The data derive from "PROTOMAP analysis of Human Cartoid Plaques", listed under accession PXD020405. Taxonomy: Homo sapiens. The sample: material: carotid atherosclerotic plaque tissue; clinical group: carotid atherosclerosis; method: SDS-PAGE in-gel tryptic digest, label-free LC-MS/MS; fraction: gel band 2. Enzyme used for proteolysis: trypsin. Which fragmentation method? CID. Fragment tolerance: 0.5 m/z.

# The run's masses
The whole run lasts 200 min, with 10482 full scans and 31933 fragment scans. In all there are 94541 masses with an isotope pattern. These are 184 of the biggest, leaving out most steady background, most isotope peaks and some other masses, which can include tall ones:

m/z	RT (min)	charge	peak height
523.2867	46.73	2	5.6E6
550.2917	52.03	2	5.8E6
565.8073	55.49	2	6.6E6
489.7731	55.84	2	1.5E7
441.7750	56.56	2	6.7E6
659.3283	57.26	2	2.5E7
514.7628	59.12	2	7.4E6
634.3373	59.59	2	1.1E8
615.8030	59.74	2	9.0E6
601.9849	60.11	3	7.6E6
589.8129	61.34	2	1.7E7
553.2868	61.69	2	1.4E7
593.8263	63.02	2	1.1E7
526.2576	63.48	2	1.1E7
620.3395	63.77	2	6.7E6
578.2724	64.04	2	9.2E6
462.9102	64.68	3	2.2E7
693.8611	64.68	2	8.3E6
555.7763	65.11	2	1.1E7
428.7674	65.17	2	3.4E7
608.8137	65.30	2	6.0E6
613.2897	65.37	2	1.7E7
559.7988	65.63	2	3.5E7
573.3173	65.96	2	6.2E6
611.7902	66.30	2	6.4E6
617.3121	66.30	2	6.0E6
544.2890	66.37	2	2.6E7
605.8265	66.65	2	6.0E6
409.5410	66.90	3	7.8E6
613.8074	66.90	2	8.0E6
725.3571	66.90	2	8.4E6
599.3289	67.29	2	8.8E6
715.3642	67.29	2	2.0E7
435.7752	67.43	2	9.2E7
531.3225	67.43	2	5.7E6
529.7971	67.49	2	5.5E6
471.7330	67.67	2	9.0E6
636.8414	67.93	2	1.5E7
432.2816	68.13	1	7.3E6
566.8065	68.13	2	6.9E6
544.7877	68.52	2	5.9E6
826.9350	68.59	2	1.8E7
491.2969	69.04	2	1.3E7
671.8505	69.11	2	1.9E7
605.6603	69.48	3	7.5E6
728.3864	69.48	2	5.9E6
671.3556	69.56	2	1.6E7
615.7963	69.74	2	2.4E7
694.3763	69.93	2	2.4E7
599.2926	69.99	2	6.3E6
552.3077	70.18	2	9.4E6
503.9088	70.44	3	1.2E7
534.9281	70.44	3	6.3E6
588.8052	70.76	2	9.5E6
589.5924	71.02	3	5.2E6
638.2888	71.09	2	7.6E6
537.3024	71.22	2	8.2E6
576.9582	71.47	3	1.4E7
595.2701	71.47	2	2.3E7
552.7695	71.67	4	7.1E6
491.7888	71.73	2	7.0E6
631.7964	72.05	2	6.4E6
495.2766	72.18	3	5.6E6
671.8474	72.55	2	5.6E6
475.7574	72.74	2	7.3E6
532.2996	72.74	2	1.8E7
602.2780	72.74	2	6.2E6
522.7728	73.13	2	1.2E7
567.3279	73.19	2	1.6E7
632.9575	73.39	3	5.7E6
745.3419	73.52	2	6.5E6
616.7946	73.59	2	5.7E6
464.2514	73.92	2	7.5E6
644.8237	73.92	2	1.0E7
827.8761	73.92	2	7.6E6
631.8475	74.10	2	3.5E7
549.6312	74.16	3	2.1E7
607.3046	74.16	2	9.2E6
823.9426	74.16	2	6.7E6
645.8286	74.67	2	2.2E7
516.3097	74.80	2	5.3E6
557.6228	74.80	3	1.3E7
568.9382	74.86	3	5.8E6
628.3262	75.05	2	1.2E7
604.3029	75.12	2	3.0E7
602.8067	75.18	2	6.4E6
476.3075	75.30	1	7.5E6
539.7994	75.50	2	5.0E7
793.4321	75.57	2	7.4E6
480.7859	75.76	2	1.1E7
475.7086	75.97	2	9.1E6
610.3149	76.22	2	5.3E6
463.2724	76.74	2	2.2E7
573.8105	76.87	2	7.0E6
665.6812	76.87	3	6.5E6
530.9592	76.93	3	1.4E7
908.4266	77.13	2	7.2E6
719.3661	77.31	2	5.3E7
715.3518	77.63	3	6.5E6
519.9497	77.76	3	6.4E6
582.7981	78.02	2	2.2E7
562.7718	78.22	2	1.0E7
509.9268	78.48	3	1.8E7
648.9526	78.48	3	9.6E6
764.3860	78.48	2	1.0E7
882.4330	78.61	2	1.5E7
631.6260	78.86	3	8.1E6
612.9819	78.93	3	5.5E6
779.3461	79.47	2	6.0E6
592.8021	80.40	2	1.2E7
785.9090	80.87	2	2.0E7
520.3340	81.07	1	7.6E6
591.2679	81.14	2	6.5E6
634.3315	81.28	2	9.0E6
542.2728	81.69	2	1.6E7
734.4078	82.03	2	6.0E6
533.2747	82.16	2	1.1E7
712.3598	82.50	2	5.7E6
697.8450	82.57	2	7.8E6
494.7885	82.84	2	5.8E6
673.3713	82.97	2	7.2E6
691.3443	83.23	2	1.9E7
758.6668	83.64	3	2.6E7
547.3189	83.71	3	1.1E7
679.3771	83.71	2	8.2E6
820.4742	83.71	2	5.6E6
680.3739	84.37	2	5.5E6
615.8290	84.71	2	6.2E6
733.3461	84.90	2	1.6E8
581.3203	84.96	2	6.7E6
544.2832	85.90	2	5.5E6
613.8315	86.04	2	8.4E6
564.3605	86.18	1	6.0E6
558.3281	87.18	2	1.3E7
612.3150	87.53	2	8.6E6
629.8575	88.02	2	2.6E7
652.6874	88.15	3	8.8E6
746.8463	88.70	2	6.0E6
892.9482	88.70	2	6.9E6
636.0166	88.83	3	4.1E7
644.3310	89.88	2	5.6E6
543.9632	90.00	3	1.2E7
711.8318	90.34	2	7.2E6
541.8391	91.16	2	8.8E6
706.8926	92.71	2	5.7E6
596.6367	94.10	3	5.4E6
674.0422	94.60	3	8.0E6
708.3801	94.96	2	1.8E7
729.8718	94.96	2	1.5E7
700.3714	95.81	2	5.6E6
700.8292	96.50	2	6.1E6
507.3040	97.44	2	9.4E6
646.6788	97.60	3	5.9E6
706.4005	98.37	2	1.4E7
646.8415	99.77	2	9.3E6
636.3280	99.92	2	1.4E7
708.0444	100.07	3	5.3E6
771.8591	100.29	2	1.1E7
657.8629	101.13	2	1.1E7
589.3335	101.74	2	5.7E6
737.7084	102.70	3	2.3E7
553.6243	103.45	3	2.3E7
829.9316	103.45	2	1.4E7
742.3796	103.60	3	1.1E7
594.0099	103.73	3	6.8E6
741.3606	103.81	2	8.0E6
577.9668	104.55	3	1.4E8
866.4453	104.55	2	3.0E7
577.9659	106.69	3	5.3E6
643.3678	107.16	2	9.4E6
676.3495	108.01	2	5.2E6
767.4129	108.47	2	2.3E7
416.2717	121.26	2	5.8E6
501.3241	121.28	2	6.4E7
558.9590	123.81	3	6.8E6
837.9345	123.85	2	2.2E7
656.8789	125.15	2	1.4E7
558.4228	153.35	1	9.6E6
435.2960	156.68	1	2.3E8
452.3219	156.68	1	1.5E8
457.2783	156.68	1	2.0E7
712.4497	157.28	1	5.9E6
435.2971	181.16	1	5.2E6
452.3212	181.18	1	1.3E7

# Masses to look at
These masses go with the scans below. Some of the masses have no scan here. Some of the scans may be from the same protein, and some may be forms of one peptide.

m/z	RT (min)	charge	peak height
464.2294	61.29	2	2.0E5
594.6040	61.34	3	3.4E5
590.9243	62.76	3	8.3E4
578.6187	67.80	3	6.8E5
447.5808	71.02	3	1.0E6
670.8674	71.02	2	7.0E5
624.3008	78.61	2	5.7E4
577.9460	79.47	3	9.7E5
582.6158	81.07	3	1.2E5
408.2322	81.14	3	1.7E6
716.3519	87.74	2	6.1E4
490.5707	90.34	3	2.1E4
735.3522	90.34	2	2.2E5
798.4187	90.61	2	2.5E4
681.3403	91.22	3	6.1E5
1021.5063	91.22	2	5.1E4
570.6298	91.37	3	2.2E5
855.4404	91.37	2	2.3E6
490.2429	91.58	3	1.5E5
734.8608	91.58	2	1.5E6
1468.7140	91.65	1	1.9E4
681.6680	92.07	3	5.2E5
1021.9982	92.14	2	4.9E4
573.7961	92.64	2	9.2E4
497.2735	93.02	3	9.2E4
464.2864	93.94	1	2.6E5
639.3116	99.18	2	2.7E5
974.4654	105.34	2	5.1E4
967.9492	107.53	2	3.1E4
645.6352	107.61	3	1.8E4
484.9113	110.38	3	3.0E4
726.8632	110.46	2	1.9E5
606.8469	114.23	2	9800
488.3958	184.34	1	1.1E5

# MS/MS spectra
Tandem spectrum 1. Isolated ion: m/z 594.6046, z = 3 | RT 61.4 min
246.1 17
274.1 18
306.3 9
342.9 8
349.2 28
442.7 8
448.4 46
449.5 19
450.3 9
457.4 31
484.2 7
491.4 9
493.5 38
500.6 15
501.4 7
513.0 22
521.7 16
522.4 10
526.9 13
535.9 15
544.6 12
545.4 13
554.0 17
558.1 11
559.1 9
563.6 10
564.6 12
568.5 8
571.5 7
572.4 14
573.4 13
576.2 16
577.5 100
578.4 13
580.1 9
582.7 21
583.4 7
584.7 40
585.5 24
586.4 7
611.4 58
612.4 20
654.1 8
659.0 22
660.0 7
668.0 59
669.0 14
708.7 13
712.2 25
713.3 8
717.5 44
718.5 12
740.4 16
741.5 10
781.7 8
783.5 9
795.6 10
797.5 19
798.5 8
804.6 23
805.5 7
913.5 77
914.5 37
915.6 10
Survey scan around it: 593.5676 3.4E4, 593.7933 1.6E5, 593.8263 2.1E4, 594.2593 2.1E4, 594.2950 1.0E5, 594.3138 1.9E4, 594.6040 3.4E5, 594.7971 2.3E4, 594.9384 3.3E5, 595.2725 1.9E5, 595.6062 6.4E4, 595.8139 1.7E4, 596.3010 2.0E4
Fragment annotation:
349.2: y2 +C(pam)R
448.4: y3 +V
611.4: y4 +Y
306.3: y4²⁺
740.4: y5 +E
797.5: y6 +G
500.6: y8²⁺ +DS
535.9: y9²⁺ +A
783.5: b7
493.5: b9²⁺ +DS
668.0: b12²⁺ +GEY
717.5: b13²⁺ +V
804.6: b14²⁺ +C(pam)
484.2: b9-H2O²⁺
513.0: b10-H2O²⁺
577.5: b11-H2O²⁺
659.0: b12-H2O²⁺
795.6: b14-H2O²⁺
449.5: y3 iso1
612.4: y4 iso1
741.5: y5 iso1
798.5: y6 iso1
Rank 1: LHQM(ox)SVADSGEYVC(pam)R
Reliability: likely, 70%
Close rivals: none found

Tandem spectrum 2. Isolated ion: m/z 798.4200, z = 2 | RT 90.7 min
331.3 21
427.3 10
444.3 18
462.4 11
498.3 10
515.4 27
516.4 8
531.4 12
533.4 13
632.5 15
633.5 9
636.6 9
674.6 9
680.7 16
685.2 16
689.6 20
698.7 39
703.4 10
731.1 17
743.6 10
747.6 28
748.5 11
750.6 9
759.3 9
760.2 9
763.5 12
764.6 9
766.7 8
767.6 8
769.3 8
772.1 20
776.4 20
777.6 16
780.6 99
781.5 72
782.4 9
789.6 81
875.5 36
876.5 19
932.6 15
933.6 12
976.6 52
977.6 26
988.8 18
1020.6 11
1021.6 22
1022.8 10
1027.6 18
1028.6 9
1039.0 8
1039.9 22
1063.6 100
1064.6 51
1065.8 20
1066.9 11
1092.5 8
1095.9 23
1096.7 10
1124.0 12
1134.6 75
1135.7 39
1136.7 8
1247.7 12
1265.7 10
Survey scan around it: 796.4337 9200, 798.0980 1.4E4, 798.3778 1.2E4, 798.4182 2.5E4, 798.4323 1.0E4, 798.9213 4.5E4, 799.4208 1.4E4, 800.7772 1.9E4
Fragment annotation:
331.3: y3 +ALK
531.4: y5 +TV
632.5: y6 +T
747.6: y7 +D
875.5: y8 +Q
976.6: y9 +T
1063.6: y10 +S
1134.6: y11 +A
698.7: y14²⁺ +GGF
462.4: b5
533.4: b6 +A
1265.7: b13
444.3: b5-H2O
515.4: b6-H2O
703.4: b8-H2O
1247.7: b13-H2O
789.6: prec-H2O²⁺
516.4: b6-H2O iso1
748.5: y7 iso1
876.5: y8 iso1
977.6: y9 iso1
1064.6: y10 iso1
1135.7: y11 iso1
Rank 1: SLGGFASTQDTTVALK
Reliability: confident, 99%
Close rivals: none found

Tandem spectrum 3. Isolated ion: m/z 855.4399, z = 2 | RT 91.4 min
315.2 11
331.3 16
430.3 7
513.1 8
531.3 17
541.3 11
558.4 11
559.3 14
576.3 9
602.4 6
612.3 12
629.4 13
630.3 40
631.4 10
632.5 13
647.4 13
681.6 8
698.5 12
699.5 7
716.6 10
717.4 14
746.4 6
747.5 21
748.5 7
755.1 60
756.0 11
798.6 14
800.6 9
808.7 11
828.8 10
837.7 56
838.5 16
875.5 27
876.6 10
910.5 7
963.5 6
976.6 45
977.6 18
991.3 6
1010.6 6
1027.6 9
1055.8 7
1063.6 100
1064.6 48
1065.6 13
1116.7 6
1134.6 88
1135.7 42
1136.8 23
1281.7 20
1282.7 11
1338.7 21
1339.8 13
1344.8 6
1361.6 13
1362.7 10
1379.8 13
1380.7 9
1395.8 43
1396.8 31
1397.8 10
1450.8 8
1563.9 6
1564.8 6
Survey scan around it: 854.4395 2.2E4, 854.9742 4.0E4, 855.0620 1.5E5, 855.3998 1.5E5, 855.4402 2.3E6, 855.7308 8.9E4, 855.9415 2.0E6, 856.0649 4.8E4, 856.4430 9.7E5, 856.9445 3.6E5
Compared with scan 2, the neutral mass is about 114.04 Da heavier. The peaks in common include scan 2's y5, y6, y7, y8, y9, y10, y11 and y14²⁺. Shifted by that mass: scan 2's b5 to 576.3 (b6 here), b6 to 647.4 (b7 here), b13 to 1379.8 (b14 here).
Fragment annotation:
331.3: y3 +ALK
430.3: y4 +V
531.3: y5 +T
632.5: y6 +T
747.5: y7 +D
875.5: y8 +Q
976.6: y9 +T
1063.6: y10 +S
1134.6: y11 +A
1281.7: y12 +F
1338.7: y13 +G
1395.8: y14 +G
698.5: y14²⁺
755.1: y15²⁺ +L
798.6: y16²⁺ +S
315.2: b3 +NSL
576.3: b6 +GGF
647.4: b7 +A
963.5: b10 +STQ
1379.8: b14
1450.8: b15 +A
1563.9: b16 +L
1116.7: y11-H2O
558.4: b6-H2O
559.3: b6-NH3
629.4: b7-H2O
630.3: b7-NH3
717.4: b8-NH3
1361.6: b14-H2O
631.4: b7-NH3 iso1
748.5: y7 iso1
876.6: y8 iso1
977.6: y9 iso1
1064.6: y10 iso1
1135.7: y11 iso1
1282.7: y12 iso1
1339.8: y13 iso1
1362.7: b14-H2O iso1
1380.7: b14 iso1
1396.8: y14 iso1
1564.8: b16 iso1
Rank 1: NSLGGFASTQDTTVALK
Reliability: confident, 99%
Close rivals: none found

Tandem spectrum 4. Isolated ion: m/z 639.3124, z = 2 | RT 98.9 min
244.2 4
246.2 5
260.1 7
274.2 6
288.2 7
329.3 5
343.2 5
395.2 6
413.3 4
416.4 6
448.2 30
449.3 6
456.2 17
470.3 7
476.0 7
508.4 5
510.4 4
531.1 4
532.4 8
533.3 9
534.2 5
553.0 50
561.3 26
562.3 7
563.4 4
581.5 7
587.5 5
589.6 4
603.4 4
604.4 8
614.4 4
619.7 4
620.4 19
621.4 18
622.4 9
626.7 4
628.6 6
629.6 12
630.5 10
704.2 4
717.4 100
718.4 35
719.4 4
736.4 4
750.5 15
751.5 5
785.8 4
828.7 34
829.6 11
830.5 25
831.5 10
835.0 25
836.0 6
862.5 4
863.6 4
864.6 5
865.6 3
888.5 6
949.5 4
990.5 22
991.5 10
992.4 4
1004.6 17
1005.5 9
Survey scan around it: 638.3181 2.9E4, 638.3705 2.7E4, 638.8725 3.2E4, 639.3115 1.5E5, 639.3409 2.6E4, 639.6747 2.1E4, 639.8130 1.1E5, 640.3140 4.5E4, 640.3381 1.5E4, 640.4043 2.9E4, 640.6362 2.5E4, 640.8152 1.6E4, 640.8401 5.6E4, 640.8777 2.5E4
Fragment annotation:
329.3: y3 +GPR
620.4: y6 +GFS
717.4: y7 +P
830.5: y8 +L
990.5: y9 +C(cam)
288.2: b2 +C(pam)L
448.2: b3 +C(cam)
561.3: b4 +L
862.5: b7 +PGF
949.5: b8 +S
603.4: y6-NH3
260.1: a2
533.3: a4
449.3: b3 iso1
562.3: b4 iso1
718.4: y7 iso1
831.5: y8 iso1
991.5: y9 iso1
Rank 1: C(pam)LC(cam)LPGFSGPR
Reliability: likely, 70%
Close rivals: none found

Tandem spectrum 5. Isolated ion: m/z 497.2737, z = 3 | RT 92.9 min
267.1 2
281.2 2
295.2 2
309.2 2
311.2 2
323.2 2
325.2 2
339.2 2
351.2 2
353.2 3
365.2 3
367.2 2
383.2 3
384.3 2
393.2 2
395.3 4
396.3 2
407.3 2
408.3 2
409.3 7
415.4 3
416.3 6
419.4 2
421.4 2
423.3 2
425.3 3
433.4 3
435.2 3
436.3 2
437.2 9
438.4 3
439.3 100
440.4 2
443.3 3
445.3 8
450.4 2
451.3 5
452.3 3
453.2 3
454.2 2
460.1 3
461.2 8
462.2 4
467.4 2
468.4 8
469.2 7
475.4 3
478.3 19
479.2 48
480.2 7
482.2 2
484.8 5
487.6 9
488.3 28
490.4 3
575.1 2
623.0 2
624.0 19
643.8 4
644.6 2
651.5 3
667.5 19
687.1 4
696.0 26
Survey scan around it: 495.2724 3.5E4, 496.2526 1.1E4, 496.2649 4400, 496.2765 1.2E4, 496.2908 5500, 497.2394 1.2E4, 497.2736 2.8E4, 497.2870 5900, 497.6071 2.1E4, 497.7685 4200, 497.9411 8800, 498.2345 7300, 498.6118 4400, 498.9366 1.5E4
Fragment annotation:
475.4: y4
437.2: y8²⁺
624.0: y11²⁺ +PFE
667.5: y12²⁺ +S
696.0: y13²⁺ +G
488.3: b5
439.3: y12-H2O³⁺ or b13³⁺
Rank 1: VGSPFELVVSGN(deam)KR
Reliability: probable, 90%
Close rivals: none found

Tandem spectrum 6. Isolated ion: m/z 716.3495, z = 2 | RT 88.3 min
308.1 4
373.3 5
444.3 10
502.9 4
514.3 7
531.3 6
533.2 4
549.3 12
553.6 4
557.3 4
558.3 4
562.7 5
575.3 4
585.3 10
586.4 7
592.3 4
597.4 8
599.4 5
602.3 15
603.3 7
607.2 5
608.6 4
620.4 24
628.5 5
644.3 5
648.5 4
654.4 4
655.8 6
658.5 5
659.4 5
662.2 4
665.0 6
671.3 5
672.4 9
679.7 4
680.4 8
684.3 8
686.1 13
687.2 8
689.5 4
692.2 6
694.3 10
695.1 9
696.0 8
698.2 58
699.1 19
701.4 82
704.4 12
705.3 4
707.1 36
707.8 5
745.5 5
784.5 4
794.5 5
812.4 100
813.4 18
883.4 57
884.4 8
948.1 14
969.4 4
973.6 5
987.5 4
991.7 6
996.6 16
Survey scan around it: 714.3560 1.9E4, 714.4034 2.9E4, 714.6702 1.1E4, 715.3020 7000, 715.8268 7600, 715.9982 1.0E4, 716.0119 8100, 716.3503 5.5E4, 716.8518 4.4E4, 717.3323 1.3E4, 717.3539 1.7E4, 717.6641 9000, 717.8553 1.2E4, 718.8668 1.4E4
Fragment annotation:
812.4: y6
883.4: y7 +A
996.6: y8 +L
308.1: b3 +YGS
549.3: b5 +QL
620.4: b6 +A
597.4: y10-H2O²⁺
531.3: b5-H2O
602.3: b6-H2O
592.3: a6
707.1: prec-H2O²⁺
813.4: y6 iso1
884.4: y7 iso1
Rank 1: YGSQLAPETFYR
Reliability: probable, 90%
Close rivals: none found

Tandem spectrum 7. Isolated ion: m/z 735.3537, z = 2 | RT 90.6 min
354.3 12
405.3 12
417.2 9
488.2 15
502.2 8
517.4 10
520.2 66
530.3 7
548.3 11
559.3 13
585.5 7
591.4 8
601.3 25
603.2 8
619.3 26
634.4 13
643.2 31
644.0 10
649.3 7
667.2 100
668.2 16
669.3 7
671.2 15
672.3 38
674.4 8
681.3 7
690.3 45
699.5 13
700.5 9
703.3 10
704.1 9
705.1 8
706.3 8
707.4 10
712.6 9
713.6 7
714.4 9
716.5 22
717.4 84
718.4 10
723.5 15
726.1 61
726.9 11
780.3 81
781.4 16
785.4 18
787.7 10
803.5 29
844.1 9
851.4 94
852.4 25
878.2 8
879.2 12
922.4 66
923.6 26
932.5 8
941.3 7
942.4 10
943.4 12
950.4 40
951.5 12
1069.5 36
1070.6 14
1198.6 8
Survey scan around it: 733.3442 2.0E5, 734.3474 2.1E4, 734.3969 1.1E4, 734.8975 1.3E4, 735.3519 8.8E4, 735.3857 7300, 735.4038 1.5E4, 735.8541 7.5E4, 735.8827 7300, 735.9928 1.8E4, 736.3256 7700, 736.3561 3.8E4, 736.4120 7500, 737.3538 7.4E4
Fragment annotation:
405.3: y3 +TER
520.2: y4 +N(deam)
667.2: y5 +M(ox)
780.3: y6 +L
851.4: y7 +A
922.4: y8 +A
1069.5: y9 +F
1198.6: y10 +E
643.2: y11²⁺ +S
548.3: b5
619.3: b6 +A
690.3: b7 +A
803.5: b8 +L
950.4: b9 +M(ox)
502.2: y4-H2O
649.3: y5-H2O
530.3: b5-H2O
601.3: b6-H2O
672.3: b7-H2O
785.4: b8-H2O
932.5: b9-H2O
726.1: prec-H2O²⁺
668.2: y5 iso1
781.4: y6 iso1
852.4: y7 iso1
923.6: y8 iso1
951.5: b9 iso1
1070.6: y9 iso1
Rank 1: ALSEFAALM(ox)N(deam)TER
Reliability: confident, 98%
Close rivals: none found

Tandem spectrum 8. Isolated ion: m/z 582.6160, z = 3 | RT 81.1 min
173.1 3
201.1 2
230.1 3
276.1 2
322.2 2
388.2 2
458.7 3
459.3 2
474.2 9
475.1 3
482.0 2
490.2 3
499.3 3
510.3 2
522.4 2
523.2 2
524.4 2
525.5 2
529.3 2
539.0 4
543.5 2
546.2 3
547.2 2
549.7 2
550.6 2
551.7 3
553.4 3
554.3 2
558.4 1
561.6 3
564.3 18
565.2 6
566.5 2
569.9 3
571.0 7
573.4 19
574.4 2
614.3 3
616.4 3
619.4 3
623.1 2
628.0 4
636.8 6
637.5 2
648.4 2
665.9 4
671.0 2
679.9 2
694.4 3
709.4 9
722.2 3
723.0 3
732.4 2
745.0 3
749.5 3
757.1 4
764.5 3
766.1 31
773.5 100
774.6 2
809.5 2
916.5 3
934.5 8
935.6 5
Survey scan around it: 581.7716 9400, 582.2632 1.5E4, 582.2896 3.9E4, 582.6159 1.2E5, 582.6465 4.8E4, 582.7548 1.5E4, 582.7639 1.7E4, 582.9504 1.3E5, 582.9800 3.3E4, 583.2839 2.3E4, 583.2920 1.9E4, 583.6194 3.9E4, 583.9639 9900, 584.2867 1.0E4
Fragment annotation:
474.2: y4
573.4: y5 +V
665.9: y11²⁺
709.4: y12²⁺ +S
745.0: y13²⁺ +A
773.5: y14²⁺ +G
201.1: b2 +SI
636.8: b12²⁺
173.1: a2
230.1: a3
475.1: y4 iso1
574.4: y5 iso1
Rank 1: SIGASVEFHC(pam)AVPSDR
Reliability: likely, 70%
Close rivals: none found

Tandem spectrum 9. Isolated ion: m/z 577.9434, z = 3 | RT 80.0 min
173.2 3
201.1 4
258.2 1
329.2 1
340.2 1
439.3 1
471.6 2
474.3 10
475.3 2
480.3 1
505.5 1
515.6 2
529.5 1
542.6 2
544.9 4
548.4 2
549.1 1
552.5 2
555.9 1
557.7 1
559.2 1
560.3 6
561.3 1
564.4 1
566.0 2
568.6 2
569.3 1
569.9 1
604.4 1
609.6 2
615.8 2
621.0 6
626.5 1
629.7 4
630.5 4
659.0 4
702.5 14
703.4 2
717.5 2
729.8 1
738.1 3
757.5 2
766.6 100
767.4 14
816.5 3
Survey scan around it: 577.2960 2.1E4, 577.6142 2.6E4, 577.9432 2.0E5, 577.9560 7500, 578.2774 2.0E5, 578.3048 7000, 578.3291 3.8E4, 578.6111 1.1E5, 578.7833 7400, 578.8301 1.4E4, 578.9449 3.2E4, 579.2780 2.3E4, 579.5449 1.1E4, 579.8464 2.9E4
Fragment annotation:
474.3: y4
609.6: y10²⁺
659.0: y11²⁺ +V
702.5: y12²⁺ +S
738.1: y13²⁺ +A
766.6: y14²⁺ +G
201.1: b2 +SI
629.7: b12²⁺
621.0: b12-H2O²⁺
173.2: a2
475.3: y4 iso1
Rank 1: SIGASVEFHC(cam)AVPSDR
Reliability: confident, 99%
Close rivals: none found

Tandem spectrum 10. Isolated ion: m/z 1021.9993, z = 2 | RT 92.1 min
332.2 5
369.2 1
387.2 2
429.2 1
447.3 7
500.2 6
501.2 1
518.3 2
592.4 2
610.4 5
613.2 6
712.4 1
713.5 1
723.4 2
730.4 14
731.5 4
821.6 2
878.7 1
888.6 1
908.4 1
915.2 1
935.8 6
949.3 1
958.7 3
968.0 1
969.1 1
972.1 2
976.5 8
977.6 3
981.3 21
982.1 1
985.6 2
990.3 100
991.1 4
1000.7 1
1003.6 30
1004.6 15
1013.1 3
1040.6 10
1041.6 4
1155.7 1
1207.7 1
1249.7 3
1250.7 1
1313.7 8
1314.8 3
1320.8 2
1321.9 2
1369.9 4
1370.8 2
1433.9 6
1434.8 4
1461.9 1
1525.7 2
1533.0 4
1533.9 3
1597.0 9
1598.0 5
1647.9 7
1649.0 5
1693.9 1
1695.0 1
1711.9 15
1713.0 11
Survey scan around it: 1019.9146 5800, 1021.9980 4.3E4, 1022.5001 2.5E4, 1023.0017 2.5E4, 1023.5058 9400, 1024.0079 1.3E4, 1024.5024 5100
Fragment annotation:
332.2: y3 +GQK
447.3: y4 +N(deam)
610.4: y5 +Y
723.4: y6 +L
1040.6: y9 +GM(ox)L
1313.7: y12 +SAD
518.3: b4
730.4: b6 +PD
1003.6: b9 +SAD
1207.7: b11 +GM(ox)
1320.8: b12 +L
1433.9: b13 +L
1597.0: b14 +Y
1711.9: b15 +N(deam)
592.4: y5-H2O
712.4: b6-H2O
985.6: b9-H2O
1693.9: b15-H2O
1013.1: prec-H2O²⁺
731.5: b6 iso1
1004.6: b9 iso1
1041.6: y9 iso1
1314.8: y12 iso1
1321.9: b12 iso1
1434.8: b13 iso1
1598.0: b14 iso1
1695.0: b15-H2O iso1
1713.0: b15 iso1
Rank 1: ITFRPDSADGM(ox)LLYN(deam)GQK
Reliability: confident, 99%
Close rivals: none found

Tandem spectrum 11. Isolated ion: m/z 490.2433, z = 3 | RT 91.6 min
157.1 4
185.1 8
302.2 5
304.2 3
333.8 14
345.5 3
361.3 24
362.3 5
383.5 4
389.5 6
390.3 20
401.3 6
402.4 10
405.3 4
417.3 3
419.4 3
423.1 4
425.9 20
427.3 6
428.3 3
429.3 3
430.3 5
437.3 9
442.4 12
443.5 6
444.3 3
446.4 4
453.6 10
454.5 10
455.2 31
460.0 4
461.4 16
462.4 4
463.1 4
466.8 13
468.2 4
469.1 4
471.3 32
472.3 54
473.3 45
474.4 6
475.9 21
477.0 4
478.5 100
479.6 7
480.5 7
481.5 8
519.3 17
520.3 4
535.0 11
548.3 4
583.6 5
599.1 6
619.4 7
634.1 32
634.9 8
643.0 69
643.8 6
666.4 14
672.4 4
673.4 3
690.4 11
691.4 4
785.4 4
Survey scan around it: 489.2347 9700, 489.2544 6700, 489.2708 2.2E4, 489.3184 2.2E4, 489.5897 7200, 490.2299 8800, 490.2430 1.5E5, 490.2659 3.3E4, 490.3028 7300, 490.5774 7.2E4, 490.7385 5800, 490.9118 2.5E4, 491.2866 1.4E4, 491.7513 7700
Compared with scan 7, the neutral mass is about 0.98 Da lighter. Shared peaks include scan 7's b5, b6, b7, y3 and y11²⁺.
Fragment annotation:
304.2: y2 +ER
405.3: y3 +T
519.3: y4 +N
666.4: y5 +M(ox)
333.8: y5²⁺
390.3: y6²⁺ +L
425.9: y7²⁺ +A
461.4: y8²⁺ +A
535.0: y9²⁺ +F
643.0: y11²⁺ +SE
185.1: b2 +AL
401.3: b4 +SE
548.3: b5 +F
619.4: b6 +A
690.4: b7 +A
402.4: b8²⁺ +L
475.9: b9²⁺ +M(ox)
466.8: b9-H2O²⁺
520.3: y4 iso1
691.4: b7 iso1
Rank 1: ALSEFAALM(ox)NTER
Reliability: confident, 99%
Close rivals: none found

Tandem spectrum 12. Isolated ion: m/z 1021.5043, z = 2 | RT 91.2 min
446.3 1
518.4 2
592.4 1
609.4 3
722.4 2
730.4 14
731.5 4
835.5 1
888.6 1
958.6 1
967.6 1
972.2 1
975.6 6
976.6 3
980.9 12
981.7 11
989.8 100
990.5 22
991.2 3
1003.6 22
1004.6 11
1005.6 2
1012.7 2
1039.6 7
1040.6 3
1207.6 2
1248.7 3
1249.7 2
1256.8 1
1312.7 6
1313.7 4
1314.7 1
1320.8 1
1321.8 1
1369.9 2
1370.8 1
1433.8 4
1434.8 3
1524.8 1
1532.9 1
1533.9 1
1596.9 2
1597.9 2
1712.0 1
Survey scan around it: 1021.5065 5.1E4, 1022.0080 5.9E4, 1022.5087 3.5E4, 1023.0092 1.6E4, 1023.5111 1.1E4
Compared with scan 10, the neutral mass is about 0.99 Da lighter. The peaks in common include scan 10's b4, b6, b9, b13 and b14.
Fragment annotation:
446.3: y4
609.4: y5 +Y
722.4: y6 +L
835.5: y7 +L
1039.6: y9 +GM(ox)
1312.7: y12 +SAD
518.4: b4
730.4: b6 +PD
1003.6: b9 +SAD
1433.8: b13
1596.9: b14 +Y
975.6: a9
1012.7: prec-H2O²⁺
731.5: b6 iso1
1004.6: b9 iso1
1040.6: y9 iso1
1313.7: y12 iso1
1434.8: b13 iso1
1597.9: b14 iso1
Rank 1: ITFRPDSADGM(ox)LLYNGQK
Reliability: probable, 90%
Close rivals: none found

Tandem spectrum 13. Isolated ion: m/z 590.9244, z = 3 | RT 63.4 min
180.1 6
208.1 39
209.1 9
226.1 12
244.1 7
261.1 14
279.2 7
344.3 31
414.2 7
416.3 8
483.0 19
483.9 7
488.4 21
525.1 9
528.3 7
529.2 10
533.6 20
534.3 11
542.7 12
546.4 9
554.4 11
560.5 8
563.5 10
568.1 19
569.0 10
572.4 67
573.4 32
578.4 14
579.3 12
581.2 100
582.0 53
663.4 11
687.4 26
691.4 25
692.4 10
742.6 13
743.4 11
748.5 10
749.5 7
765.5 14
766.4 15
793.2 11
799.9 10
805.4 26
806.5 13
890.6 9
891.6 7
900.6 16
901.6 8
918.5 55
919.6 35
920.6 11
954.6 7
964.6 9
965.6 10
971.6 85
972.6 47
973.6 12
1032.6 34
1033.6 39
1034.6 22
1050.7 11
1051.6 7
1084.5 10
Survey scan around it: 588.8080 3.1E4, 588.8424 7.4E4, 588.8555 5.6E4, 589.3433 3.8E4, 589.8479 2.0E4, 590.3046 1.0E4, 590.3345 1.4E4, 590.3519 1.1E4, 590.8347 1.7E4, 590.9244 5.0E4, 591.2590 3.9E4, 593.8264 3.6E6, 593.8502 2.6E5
Fragment annotation:
416.3: y3 +QLR
687.4: y5 +PC(pam)
344.3: y5²⁺
663.4: y10²⁺
799.9: y12²⁺ +LC(cam)
1084.5: b9
542.7: b9²⁺
742.6: b12²⁺ +PC(pam)Q
533.6: b9-H2O²⁺ or y12³⁺
572.4: y4-H2O or y13³⁺
Rank 1: GDLC(cam)EHEENPC(pam)QLR
Reliability: possible, 40%
Close rivals: none found

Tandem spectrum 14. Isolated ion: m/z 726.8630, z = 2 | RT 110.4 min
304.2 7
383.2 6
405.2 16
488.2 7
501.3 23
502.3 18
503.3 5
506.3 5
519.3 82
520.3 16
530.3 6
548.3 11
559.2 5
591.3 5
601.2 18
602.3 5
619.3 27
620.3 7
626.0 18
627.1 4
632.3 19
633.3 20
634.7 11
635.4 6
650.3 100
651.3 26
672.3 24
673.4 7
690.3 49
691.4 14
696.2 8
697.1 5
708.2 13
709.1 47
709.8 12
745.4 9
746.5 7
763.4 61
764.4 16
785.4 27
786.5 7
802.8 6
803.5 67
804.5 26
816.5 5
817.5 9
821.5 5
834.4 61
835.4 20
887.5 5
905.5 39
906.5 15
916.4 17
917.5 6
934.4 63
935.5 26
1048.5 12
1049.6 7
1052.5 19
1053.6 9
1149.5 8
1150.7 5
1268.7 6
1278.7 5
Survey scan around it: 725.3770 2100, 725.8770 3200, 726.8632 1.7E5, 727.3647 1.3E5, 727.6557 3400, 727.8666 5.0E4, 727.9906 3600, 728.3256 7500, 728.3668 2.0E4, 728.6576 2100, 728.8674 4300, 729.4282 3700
Compared with scan 11, the neutral mass is about 16.00 Da lighter. Shared peaks include that scan's b5, b6, b7, y2, y3 and y4. Moved by the same mass: scan 11's y5 to 650.3.
Fragment annotation:
304.2: y2 +ER
405.2: y3 +T
519.3: y4 +N
650.3: y5 +M
763.4: y6 +L
834.4: y7 +A
905.5: y8 +A
1052.5: y9 +F
1268.7: y11 +SE
548.3: b5
619.3: b6 +A
690.3: b7 +A
803.5: b8 +L
934.4: b9 +M
1048.5: b10 +N
1149.5: b11 +T
1278.7: b12 +E
501.3: y4-H2O
632.3: y5-H2O
633.3: y5-NH3
745.4: y6-H2O
816.5: y7-H2O
817.5: y7-NH3
887.5: y8-H2O
383.2: b4-H2O
530.3: b5-H2O
601.2: b6-H2O
672.3: b7-H2O
785.4: b8-H2O
916.4: b9-H2O
620.3: b6 iso1
651.3: y5 iso1
673.4: b7-H2O iso1
764.4: y6 iso1
786.5: b8-H2O iso1
804.5: b8 iso1
835.4: y7 iso1
906.5: y8 iso1
917.5: b9-H2O iso1
935.5: b9 iso1
1049.6: b10 iso1
1053.6: y9 iso1
1150.7: b11 iso1
Rank 1: ALSEFAALMNTER
Reliability: confident, 99%
Close rivals: none found

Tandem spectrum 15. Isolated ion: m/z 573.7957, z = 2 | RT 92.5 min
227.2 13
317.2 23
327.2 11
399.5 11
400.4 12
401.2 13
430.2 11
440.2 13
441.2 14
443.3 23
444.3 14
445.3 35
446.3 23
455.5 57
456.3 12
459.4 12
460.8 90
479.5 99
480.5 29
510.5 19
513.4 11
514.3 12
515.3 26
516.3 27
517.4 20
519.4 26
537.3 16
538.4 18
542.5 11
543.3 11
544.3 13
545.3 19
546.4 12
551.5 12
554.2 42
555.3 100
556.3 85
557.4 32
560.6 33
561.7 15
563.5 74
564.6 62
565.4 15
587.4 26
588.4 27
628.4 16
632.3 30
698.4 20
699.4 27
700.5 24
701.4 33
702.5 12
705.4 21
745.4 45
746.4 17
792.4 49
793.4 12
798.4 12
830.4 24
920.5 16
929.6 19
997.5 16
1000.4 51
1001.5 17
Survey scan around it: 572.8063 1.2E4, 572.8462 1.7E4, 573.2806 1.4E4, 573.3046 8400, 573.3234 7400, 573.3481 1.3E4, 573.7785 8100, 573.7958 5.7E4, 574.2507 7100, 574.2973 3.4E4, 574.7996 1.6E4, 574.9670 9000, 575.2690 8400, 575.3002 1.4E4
Fragment annotation:
317.2: y3 +GLK
430.2: y4 +L
545.3: y5 +D
632.3: y6 +S
792.4: y7 +C(cam)
920.5: y8 +Q
460.8: y8²⁺
510.5: y9²⁺ +V
227.2: b2 +(fo)-VV
515.3: b4 +QC(cam)
830.4: b7 +SDL
1000.4: b9 +GL
327.2: a3
793.4: y7 iso1
Rank 1: (fo)-VVQC(cam)SDLGLK
Reliability: likely, 80%
Close rivals: none found

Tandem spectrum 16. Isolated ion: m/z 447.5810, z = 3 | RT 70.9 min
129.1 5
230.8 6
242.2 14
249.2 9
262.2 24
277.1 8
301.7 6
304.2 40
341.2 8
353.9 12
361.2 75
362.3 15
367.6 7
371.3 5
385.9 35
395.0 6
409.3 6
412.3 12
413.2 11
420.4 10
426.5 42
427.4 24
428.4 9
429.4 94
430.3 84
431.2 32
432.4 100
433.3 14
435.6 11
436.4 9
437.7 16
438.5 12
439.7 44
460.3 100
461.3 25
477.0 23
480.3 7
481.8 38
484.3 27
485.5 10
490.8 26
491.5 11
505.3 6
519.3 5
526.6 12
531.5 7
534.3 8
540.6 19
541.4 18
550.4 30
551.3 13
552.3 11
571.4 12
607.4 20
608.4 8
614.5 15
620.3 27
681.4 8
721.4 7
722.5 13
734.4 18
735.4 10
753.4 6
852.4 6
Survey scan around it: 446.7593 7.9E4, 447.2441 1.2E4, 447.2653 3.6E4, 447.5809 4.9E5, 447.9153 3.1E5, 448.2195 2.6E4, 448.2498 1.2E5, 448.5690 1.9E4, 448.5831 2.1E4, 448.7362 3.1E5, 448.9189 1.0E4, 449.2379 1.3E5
Fragment annotation:
262.2: y2 +SR
361.2: y3 +V
460.3: y4 +V
230.8: y4²⁺
607.4: y5 +M(ox)
304.2: y5²⁺
385.9: y6²⁺ +Y
429.4: y7²⁺ +S
550.4: y9²⁺ +EL
614.5: y10²⁺ +K
242.2: b2 +LK
371.3: b3 +E
484.3: b4 +L
571.4: b5 +S
734.4: b6 +Y
367.6: b6²⁺
490.8: b8²⁺ +M(ox)V
540.6: b9²⁺ +V
753.4: y6-NH3
420.4: y7-H2O²⁺
277.1: b5-H2O²⁺
432.4: b7-H2O²⁺
481.8: b8-H2O²⁺
531.5: b9-H2O²⁺
362.3: y3 iso1
461.3: y4 iso1
485.5: b4 iso1
608.4: y5 iso1
735.4: b6 iso1
Rank 1: LKELSYM(ox)VVSR
Reliability: confident, 99%
Close rivals: none found

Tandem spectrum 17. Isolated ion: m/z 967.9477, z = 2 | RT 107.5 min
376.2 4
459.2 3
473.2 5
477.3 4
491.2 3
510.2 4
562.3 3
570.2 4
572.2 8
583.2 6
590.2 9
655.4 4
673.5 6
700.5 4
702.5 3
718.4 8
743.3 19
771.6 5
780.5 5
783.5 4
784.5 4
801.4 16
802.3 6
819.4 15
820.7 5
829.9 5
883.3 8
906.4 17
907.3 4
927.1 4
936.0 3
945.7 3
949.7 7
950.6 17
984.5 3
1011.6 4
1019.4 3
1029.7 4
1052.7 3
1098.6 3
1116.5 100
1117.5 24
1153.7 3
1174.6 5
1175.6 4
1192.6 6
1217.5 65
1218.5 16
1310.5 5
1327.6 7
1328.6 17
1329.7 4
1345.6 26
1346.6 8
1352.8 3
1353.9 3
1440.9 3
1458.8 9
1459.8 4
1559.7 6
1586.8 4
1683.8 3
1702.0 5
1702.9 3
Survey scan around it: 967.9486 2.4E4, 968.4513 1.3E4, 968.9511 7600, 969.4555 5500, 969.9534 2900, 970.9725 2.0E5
Fragment annotation:
583.2: y5
743.3: y6 +C(cam)
906.4: y7 +Y
1019.4: y8 +L
510.2: y8²⁺
1116.5: y9 +P
1217.5: y10 +T
1345.6: y11 +Q
673.5: y11²⁺
1458.8: y12 +L
1559.7: y13 +T
780.5: y13²⁺
829.9: y14²⁺ +V
376.2: b3 +FEV
477.3: b4 +T
590.2: b5 +L
718.4: b6 +Q
819.4: b7 +T
1029.7: b9 +PL
1192.6: b10 +Y
1586.8: b13 +C(cam)SM(ox)
1098.6: y9-H2O
1327.6: y11-H2O
1328.6: y11-NH3
459.2: b4-H2O
572.2: b5-H2O
700.5: b6-H2O
801.4: b7-H2O
1011.6: b9-H2O
1174.6: b10-H2O
1683.8: b14-H2O
562.3: a5
907.3: y7 iso1
1117.5: y9 iso1
1218.5: y10 iso1
1329.7: y11-NH3 iso1
1346.6: y11 iso1
1459.8: y12 iso1
Rank 1: FEVTLQTPLYC(cam)SM(ox)N(deam)SK
Reliability: confident, 98%
Close rivals: none found

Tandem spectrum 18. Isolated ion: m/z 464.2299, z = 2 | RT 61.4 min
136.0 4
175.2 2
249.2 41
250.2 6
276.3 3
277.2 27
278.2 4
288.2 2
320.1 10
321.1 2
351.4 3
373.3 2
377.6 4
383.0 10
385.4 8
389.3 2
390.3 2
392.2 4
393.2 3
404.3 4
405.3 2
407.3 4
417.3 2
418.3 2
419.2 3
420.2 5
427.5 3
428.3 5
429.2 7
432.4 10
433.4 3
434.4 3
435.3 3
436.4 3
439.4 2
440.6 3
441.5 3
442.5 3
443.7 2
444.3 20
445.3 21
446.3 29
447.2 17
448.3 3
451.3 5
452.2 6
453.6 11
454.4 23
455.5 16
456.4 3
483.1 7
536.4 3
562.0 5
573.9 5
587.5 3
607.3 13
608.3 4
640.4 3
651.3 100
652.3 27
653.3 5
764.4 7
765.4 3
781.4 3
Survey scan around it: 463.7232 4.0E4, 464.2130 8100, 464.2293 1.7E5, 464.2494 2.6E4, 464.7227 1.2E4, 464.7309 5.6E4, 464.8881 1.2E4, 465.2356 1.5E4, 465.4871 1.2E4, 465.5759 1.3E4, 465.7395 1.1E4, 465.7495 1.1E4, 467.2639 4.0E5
Fragment annotation:
407.3: y3 +LM(ox)K
536.4: y4 +E
651.3: y5 +D
764.4: y6 +L
383.0: y6²⁺
277.2: b2 +YL
392.2: b3 +D
781.4: b6 +ELM(ox)
249.2: a2
652.3: y5 iso1
765.4: y6 iso1
Rank 1: YLDELM(ox)K
Reliability: likely, 70%
Close rivals: none found

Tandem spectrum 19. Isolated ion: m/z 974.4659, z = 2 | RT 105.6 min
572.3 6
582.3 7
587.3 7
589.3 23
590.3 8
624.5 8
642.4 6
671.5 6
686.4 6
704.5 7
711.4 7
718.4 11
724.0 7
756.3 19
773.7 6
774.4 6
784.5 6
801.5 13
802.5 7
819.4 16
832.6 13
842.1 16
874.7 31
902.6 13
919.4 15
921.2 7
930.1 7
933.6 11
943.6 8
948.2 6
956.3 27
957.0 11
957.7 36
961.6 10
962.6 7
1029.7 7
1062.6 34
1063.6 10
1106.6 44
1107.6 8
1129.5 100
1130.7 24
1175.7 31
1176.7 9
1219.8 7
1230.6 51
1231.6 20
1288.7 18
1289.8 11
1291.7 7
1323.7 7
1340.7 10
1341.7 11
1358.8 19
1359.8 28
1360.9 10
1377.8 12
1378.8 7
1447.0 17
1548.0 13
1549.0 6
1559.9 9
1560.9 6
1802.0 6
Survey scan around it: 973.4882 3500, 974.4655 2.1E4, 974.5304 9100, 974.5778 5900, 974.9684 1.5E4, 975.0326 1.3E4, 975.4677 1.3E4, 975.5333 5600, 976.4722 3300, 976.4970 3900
Fragment annotation:
582.3: y5
756.3: y6 +C(pam)
919.4: y7 +Y
1129.5: y9 +PL
1230.6: y10 +T
1358.8: y11 +Q
590.3: b5
718.4: b6 +Q
819.4: b7 +T
1029.7: b9 +PL
1802.0: b15
1340.7: y11-H2O
572.3: b5-H2O
801.5: b7-H2O
1175.7: b10-NH3
1130.7: y9 iso1
1176.7: b10-NH3 iso1
1231.6: y10 iso1
Rank 1: FEVTLQTPLYC(pam)SM(ox)NSK
Reliability: possible, 40%
Close rivals: none found

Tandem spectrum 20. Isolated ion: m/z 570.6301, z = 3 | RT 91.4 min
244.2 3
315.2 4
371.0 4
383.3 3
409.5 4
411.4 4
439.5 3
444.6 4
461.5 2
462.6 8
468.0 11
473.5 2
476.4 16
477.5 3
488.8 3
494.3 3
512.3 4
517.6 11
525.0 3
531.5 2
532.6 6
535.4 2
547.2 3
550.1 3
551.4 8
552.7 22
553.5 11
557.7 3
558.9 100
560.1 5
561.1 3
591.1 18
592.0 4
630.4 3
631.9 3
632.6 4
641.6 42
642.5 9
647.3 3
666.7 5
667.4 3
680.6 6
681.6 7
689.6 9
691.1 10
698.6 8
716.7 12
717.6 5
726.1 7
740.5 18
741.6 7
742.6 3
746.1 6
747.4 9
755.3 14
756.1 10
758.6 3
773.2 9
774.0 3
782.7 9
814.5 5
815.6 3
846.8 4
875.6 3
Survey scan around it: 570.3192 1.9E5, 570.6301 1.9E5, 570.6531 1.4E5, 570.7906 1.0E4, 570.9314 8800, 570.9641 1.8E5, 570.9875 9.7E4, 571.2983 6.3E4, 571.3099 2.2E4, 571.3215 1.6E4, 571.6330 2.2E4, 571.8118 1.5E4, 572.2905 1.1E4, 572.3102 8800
The same neutral mass as scan 3, in a different charge state and at about the same time. Shared peaks include that scan's b3, b7, y7, y8 and y15²⁺.
Fragment annotation:
747.4: y7
875.6: y8 +Q
488.8: y9²⁺ +T
641.6: y12²⁺ +FAS
755.3: y15²⁺ +LGG
315.2: b3 +NSL
647.3: b7
782.7: b16²⁺
558.9: y11-H2O²⁺
Rank 1: NSLGGFASTQDTTVALK
Reliability: confident, 99%
Close rivals: none found

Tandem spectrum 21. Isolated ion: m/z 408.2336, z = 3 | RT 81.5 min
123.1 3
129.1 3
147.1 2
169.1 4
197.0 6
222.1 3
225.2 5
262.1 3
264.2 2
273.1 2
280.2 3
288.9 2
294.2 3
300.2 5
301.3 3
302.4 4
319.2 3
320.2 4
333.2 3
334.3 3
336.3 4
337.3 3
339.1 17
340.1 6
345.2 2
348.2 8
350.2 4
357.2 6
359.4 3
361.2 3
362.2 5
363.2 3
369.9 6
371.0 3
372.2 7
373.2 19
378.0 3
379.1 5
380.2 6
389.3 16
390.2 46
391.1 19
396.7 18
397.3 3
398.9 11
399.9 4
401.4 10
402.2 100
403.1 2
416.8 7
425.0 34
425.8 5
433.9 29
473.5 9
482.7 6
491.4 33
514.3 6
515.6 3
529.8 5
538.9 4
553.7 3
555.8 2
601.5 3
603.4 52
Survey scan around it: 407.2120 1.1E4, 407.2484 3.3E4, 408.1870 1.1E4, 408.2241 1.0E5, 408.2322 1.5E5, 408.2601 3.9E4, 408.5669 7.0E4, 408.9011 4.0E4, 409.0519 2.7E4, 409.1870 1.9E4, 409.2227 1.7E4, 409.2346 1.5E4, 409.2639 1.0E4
Fragment annotation:
147.1: y1 +K
390.2: y3 +QN(deam)
373.2: y3-NH3
402.2: prec-H2O³⁺
Rank 1: LAIKPFYQN(deam)K
Reliability: likely, 70%
Close rivals: QLDQHLDLLK, unlikely, 10%
Another sequence also explains some of the peaks.

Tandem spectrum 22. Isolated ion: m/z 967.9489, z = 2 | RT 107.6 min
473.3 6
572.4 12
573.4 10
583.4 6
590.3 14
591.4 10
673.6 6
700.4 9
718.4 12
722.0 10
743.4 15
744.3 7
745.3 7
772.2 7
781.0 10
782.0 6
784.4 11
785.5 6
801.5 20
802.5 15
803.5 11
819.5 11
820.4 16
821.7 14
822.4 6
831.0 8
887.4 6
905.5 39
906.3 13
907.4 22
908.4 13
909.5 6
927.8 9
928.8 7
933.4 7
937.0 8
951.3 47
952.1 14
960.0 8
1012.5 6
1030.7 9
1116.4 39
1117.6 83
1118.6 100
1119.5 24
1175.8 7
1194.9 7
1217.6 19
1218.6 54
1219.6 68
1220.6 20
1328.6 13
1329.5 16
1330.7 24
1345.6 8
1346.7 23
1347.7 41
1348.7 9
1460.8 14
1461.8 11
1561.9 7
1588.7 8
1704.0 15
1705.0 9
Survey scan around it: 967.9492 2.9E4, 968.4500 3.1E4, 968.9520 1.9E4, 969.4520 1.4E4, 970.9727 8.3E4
The same precursor as scan 17 and at about the same time. The peaks in common include that scan's b6, b7, y5, y6, y9, y10, y11 and y11²⁺.
Fragment annotation:
583.4: y5
743.4: y6 +C(cam)
1116.4: y9 +PLY
1217.6: y10 +T
1345.6: y11 +Q
673.6: y11²⁺
590.3: b5
718.4: b6 +Q
819.5: b7 +T
1328.6: y11-NH3
572.4: b5-H2O
700.4: b6-H2O
801.5: b7-H2O
1012.5: b9-NH3
1175.8: b10-NH3
744.3: y6 iso1
Rank 1: FEVTLQTPLYC(cam)SM(ox)N(deam)SK
Reliability: probable, 85%
Close rivals: none found

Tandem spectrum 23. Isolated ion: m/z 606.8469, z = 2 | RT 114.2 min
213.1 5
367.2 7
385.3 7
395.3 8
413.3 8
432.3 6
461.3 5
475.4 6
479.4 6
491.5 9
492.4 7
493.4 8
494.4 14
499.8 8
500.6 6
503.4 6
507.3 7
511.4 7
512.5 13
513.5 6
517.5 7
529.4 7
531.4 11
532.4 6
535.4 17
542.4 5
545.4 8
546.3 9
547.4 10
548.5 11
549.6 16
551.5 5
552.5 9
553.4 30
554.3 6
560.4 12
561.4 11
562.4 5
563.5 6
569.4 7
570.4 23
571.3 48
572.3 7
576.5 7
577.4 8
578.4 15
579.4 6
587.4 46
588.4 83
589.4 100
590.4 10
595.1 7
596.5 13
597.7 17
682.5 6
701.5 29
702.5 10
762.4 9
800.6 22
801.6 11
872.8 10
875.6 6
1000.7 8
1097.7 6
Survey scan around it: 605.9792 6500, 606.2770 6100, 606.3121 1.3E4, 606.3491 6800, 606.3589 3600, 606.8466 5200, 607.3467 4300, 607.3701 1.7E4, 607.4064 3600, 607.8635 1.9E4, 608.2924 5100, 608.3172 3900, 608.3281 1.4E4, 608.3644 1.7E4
Fragment annotation:
432.3: y4
531.4: y5 +V
701.5: y7 +GI
800.6: y8 +V
1000.7: y10 +SI
213.1: b2 +PD
413.3: b4 +SI
512.5: b5 +V
569.4: b6 +G
682.5: b7 +I
1097.7: y11-H2O
549.6: y11-H2O²⁺
395.3: b4-H2O
494.4: b5-H2O
551.5: b6-H2O
385.3: a4
597.7: prec-H2O²⁺
702.5: y7 iso1
801.6: y8 iso1
Rank 1: PDSIVGIVAVDK
Reliability: confident, 99%
Close rivals: none found

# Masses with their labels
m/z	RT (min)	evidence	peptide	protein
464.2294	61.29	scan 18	YLDELM(ox)K (uncertain)	-
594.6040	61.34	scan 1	LHQM(ox)SVADSGEYVC(pam)R (uncertain)	HSPG2, if the peptide is right
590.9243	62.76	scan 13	GDLC(cam)EHEENPC(pam)QLR (only a guess)	HSPG2, if the peptide is right
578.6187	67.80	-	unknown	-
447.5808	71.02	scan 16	LKELSYM(ox)VVSR	CD109
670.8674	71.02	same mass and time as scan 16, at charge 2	LKELSYM(ox)VVSR	CD109
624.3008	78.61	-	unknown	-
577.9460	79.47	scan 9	SIGASVEFHC(cam)AVPSDR	HSPG2
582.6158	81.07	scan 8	SIGASVEFHC(pam)AVPSDR (uncertain)	HSPG2, if the peptide is right
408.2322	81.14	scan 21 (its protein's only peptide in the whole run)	LAIKPFYQN(deam)K (uncertain)	SCAF11, if the peptide is right (rests on one peptide)
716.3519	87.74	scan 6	YGSQLAPETFYR	ADAMTS13
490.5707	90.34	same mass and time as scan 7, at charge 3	ALSEFAALM(ox)N(deam)TER	CD109
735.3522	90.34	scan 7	ALSEFAALM(ox)N(deam)TER	CD109
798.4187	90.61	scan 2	SLGGFASTQDTTVALK	CD109
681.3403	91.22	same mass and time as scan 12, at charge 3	ITFRPDSADGM(ox)LLYNGQK	HSPG2
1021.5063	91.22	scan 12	ITFRPDSADGM(ox)LLYNGQK	HSPG2
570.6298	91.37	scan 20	NSLGGFASTQDTTVALK	CD109
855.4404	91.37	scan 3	NSLGGFASTQDTTVALK	CD109
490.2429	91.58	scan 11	ALSEFAALM(ox)NTER	CD109
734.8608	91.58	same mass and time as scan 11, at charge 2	ALSEFAALM(ox)NTER	CD109
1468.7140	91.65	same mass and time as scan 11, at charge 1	ALSEFAALM(ox)NTER	CD109
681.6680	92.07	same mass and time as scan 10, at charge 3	ITFRPDSADGM(ox)LLYN(deam)GQK	HSPG2
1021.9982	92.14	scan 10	ITFRPDSADGM(ox)LLYN(deam)GQK	HSPG2
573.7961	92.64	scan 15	(fo)-VVQC(cam)SDLGLK (uncertain)	BGN, if the peptide is right
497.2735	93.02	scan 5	VGSPFELVVSGN(deam)KR	CD109
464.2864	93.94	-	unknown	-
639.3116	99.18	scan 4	C(pam)LC(cam)LPGFSGPR (uncertain)	HSPG2, if the peptide is right
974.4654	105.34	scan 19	FEVTLQTPLYC(pam)SM(ox)NSK (only a guess)	CD109, if the peptide is right
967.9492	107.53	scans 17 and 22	FEVTLQTPLYC(cam)SM(ox)N(deam)SK	CD109
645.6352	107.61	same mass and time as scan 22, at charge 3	FEVTLQTPLYC(cam)SM(ox)N(deam)SK	CD109
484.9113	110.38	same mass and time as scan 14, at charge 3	ALSEFAALMNTER	CD109
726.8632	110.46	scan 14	ALSEFAALMNTER	CD109
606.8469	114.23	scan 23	PDSIVGIVAVDK	CD109
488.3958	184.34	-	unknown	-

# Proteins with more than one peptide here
- Scans 2, 3, 5, 7, 11, 14, 16, 17, 20, 22 and 23: 7 peptides of CD109 antigen (CD109, Q6YHK3). These scans cover residues 229-244, 479-503, 583-594 and 1173-1202 of its 1445 residues. Scan 19 may belong here too.
- Scans 9, 10 and 12: 2 peptides of Basement membrane-specific heparan sulfate proteoglycan core protein (HSPG2, P98160). These scans cover residues 3412-3427 and 3690-3707 of its 4391 residues. Scans 1, 4, 8 and 13 may belong here too.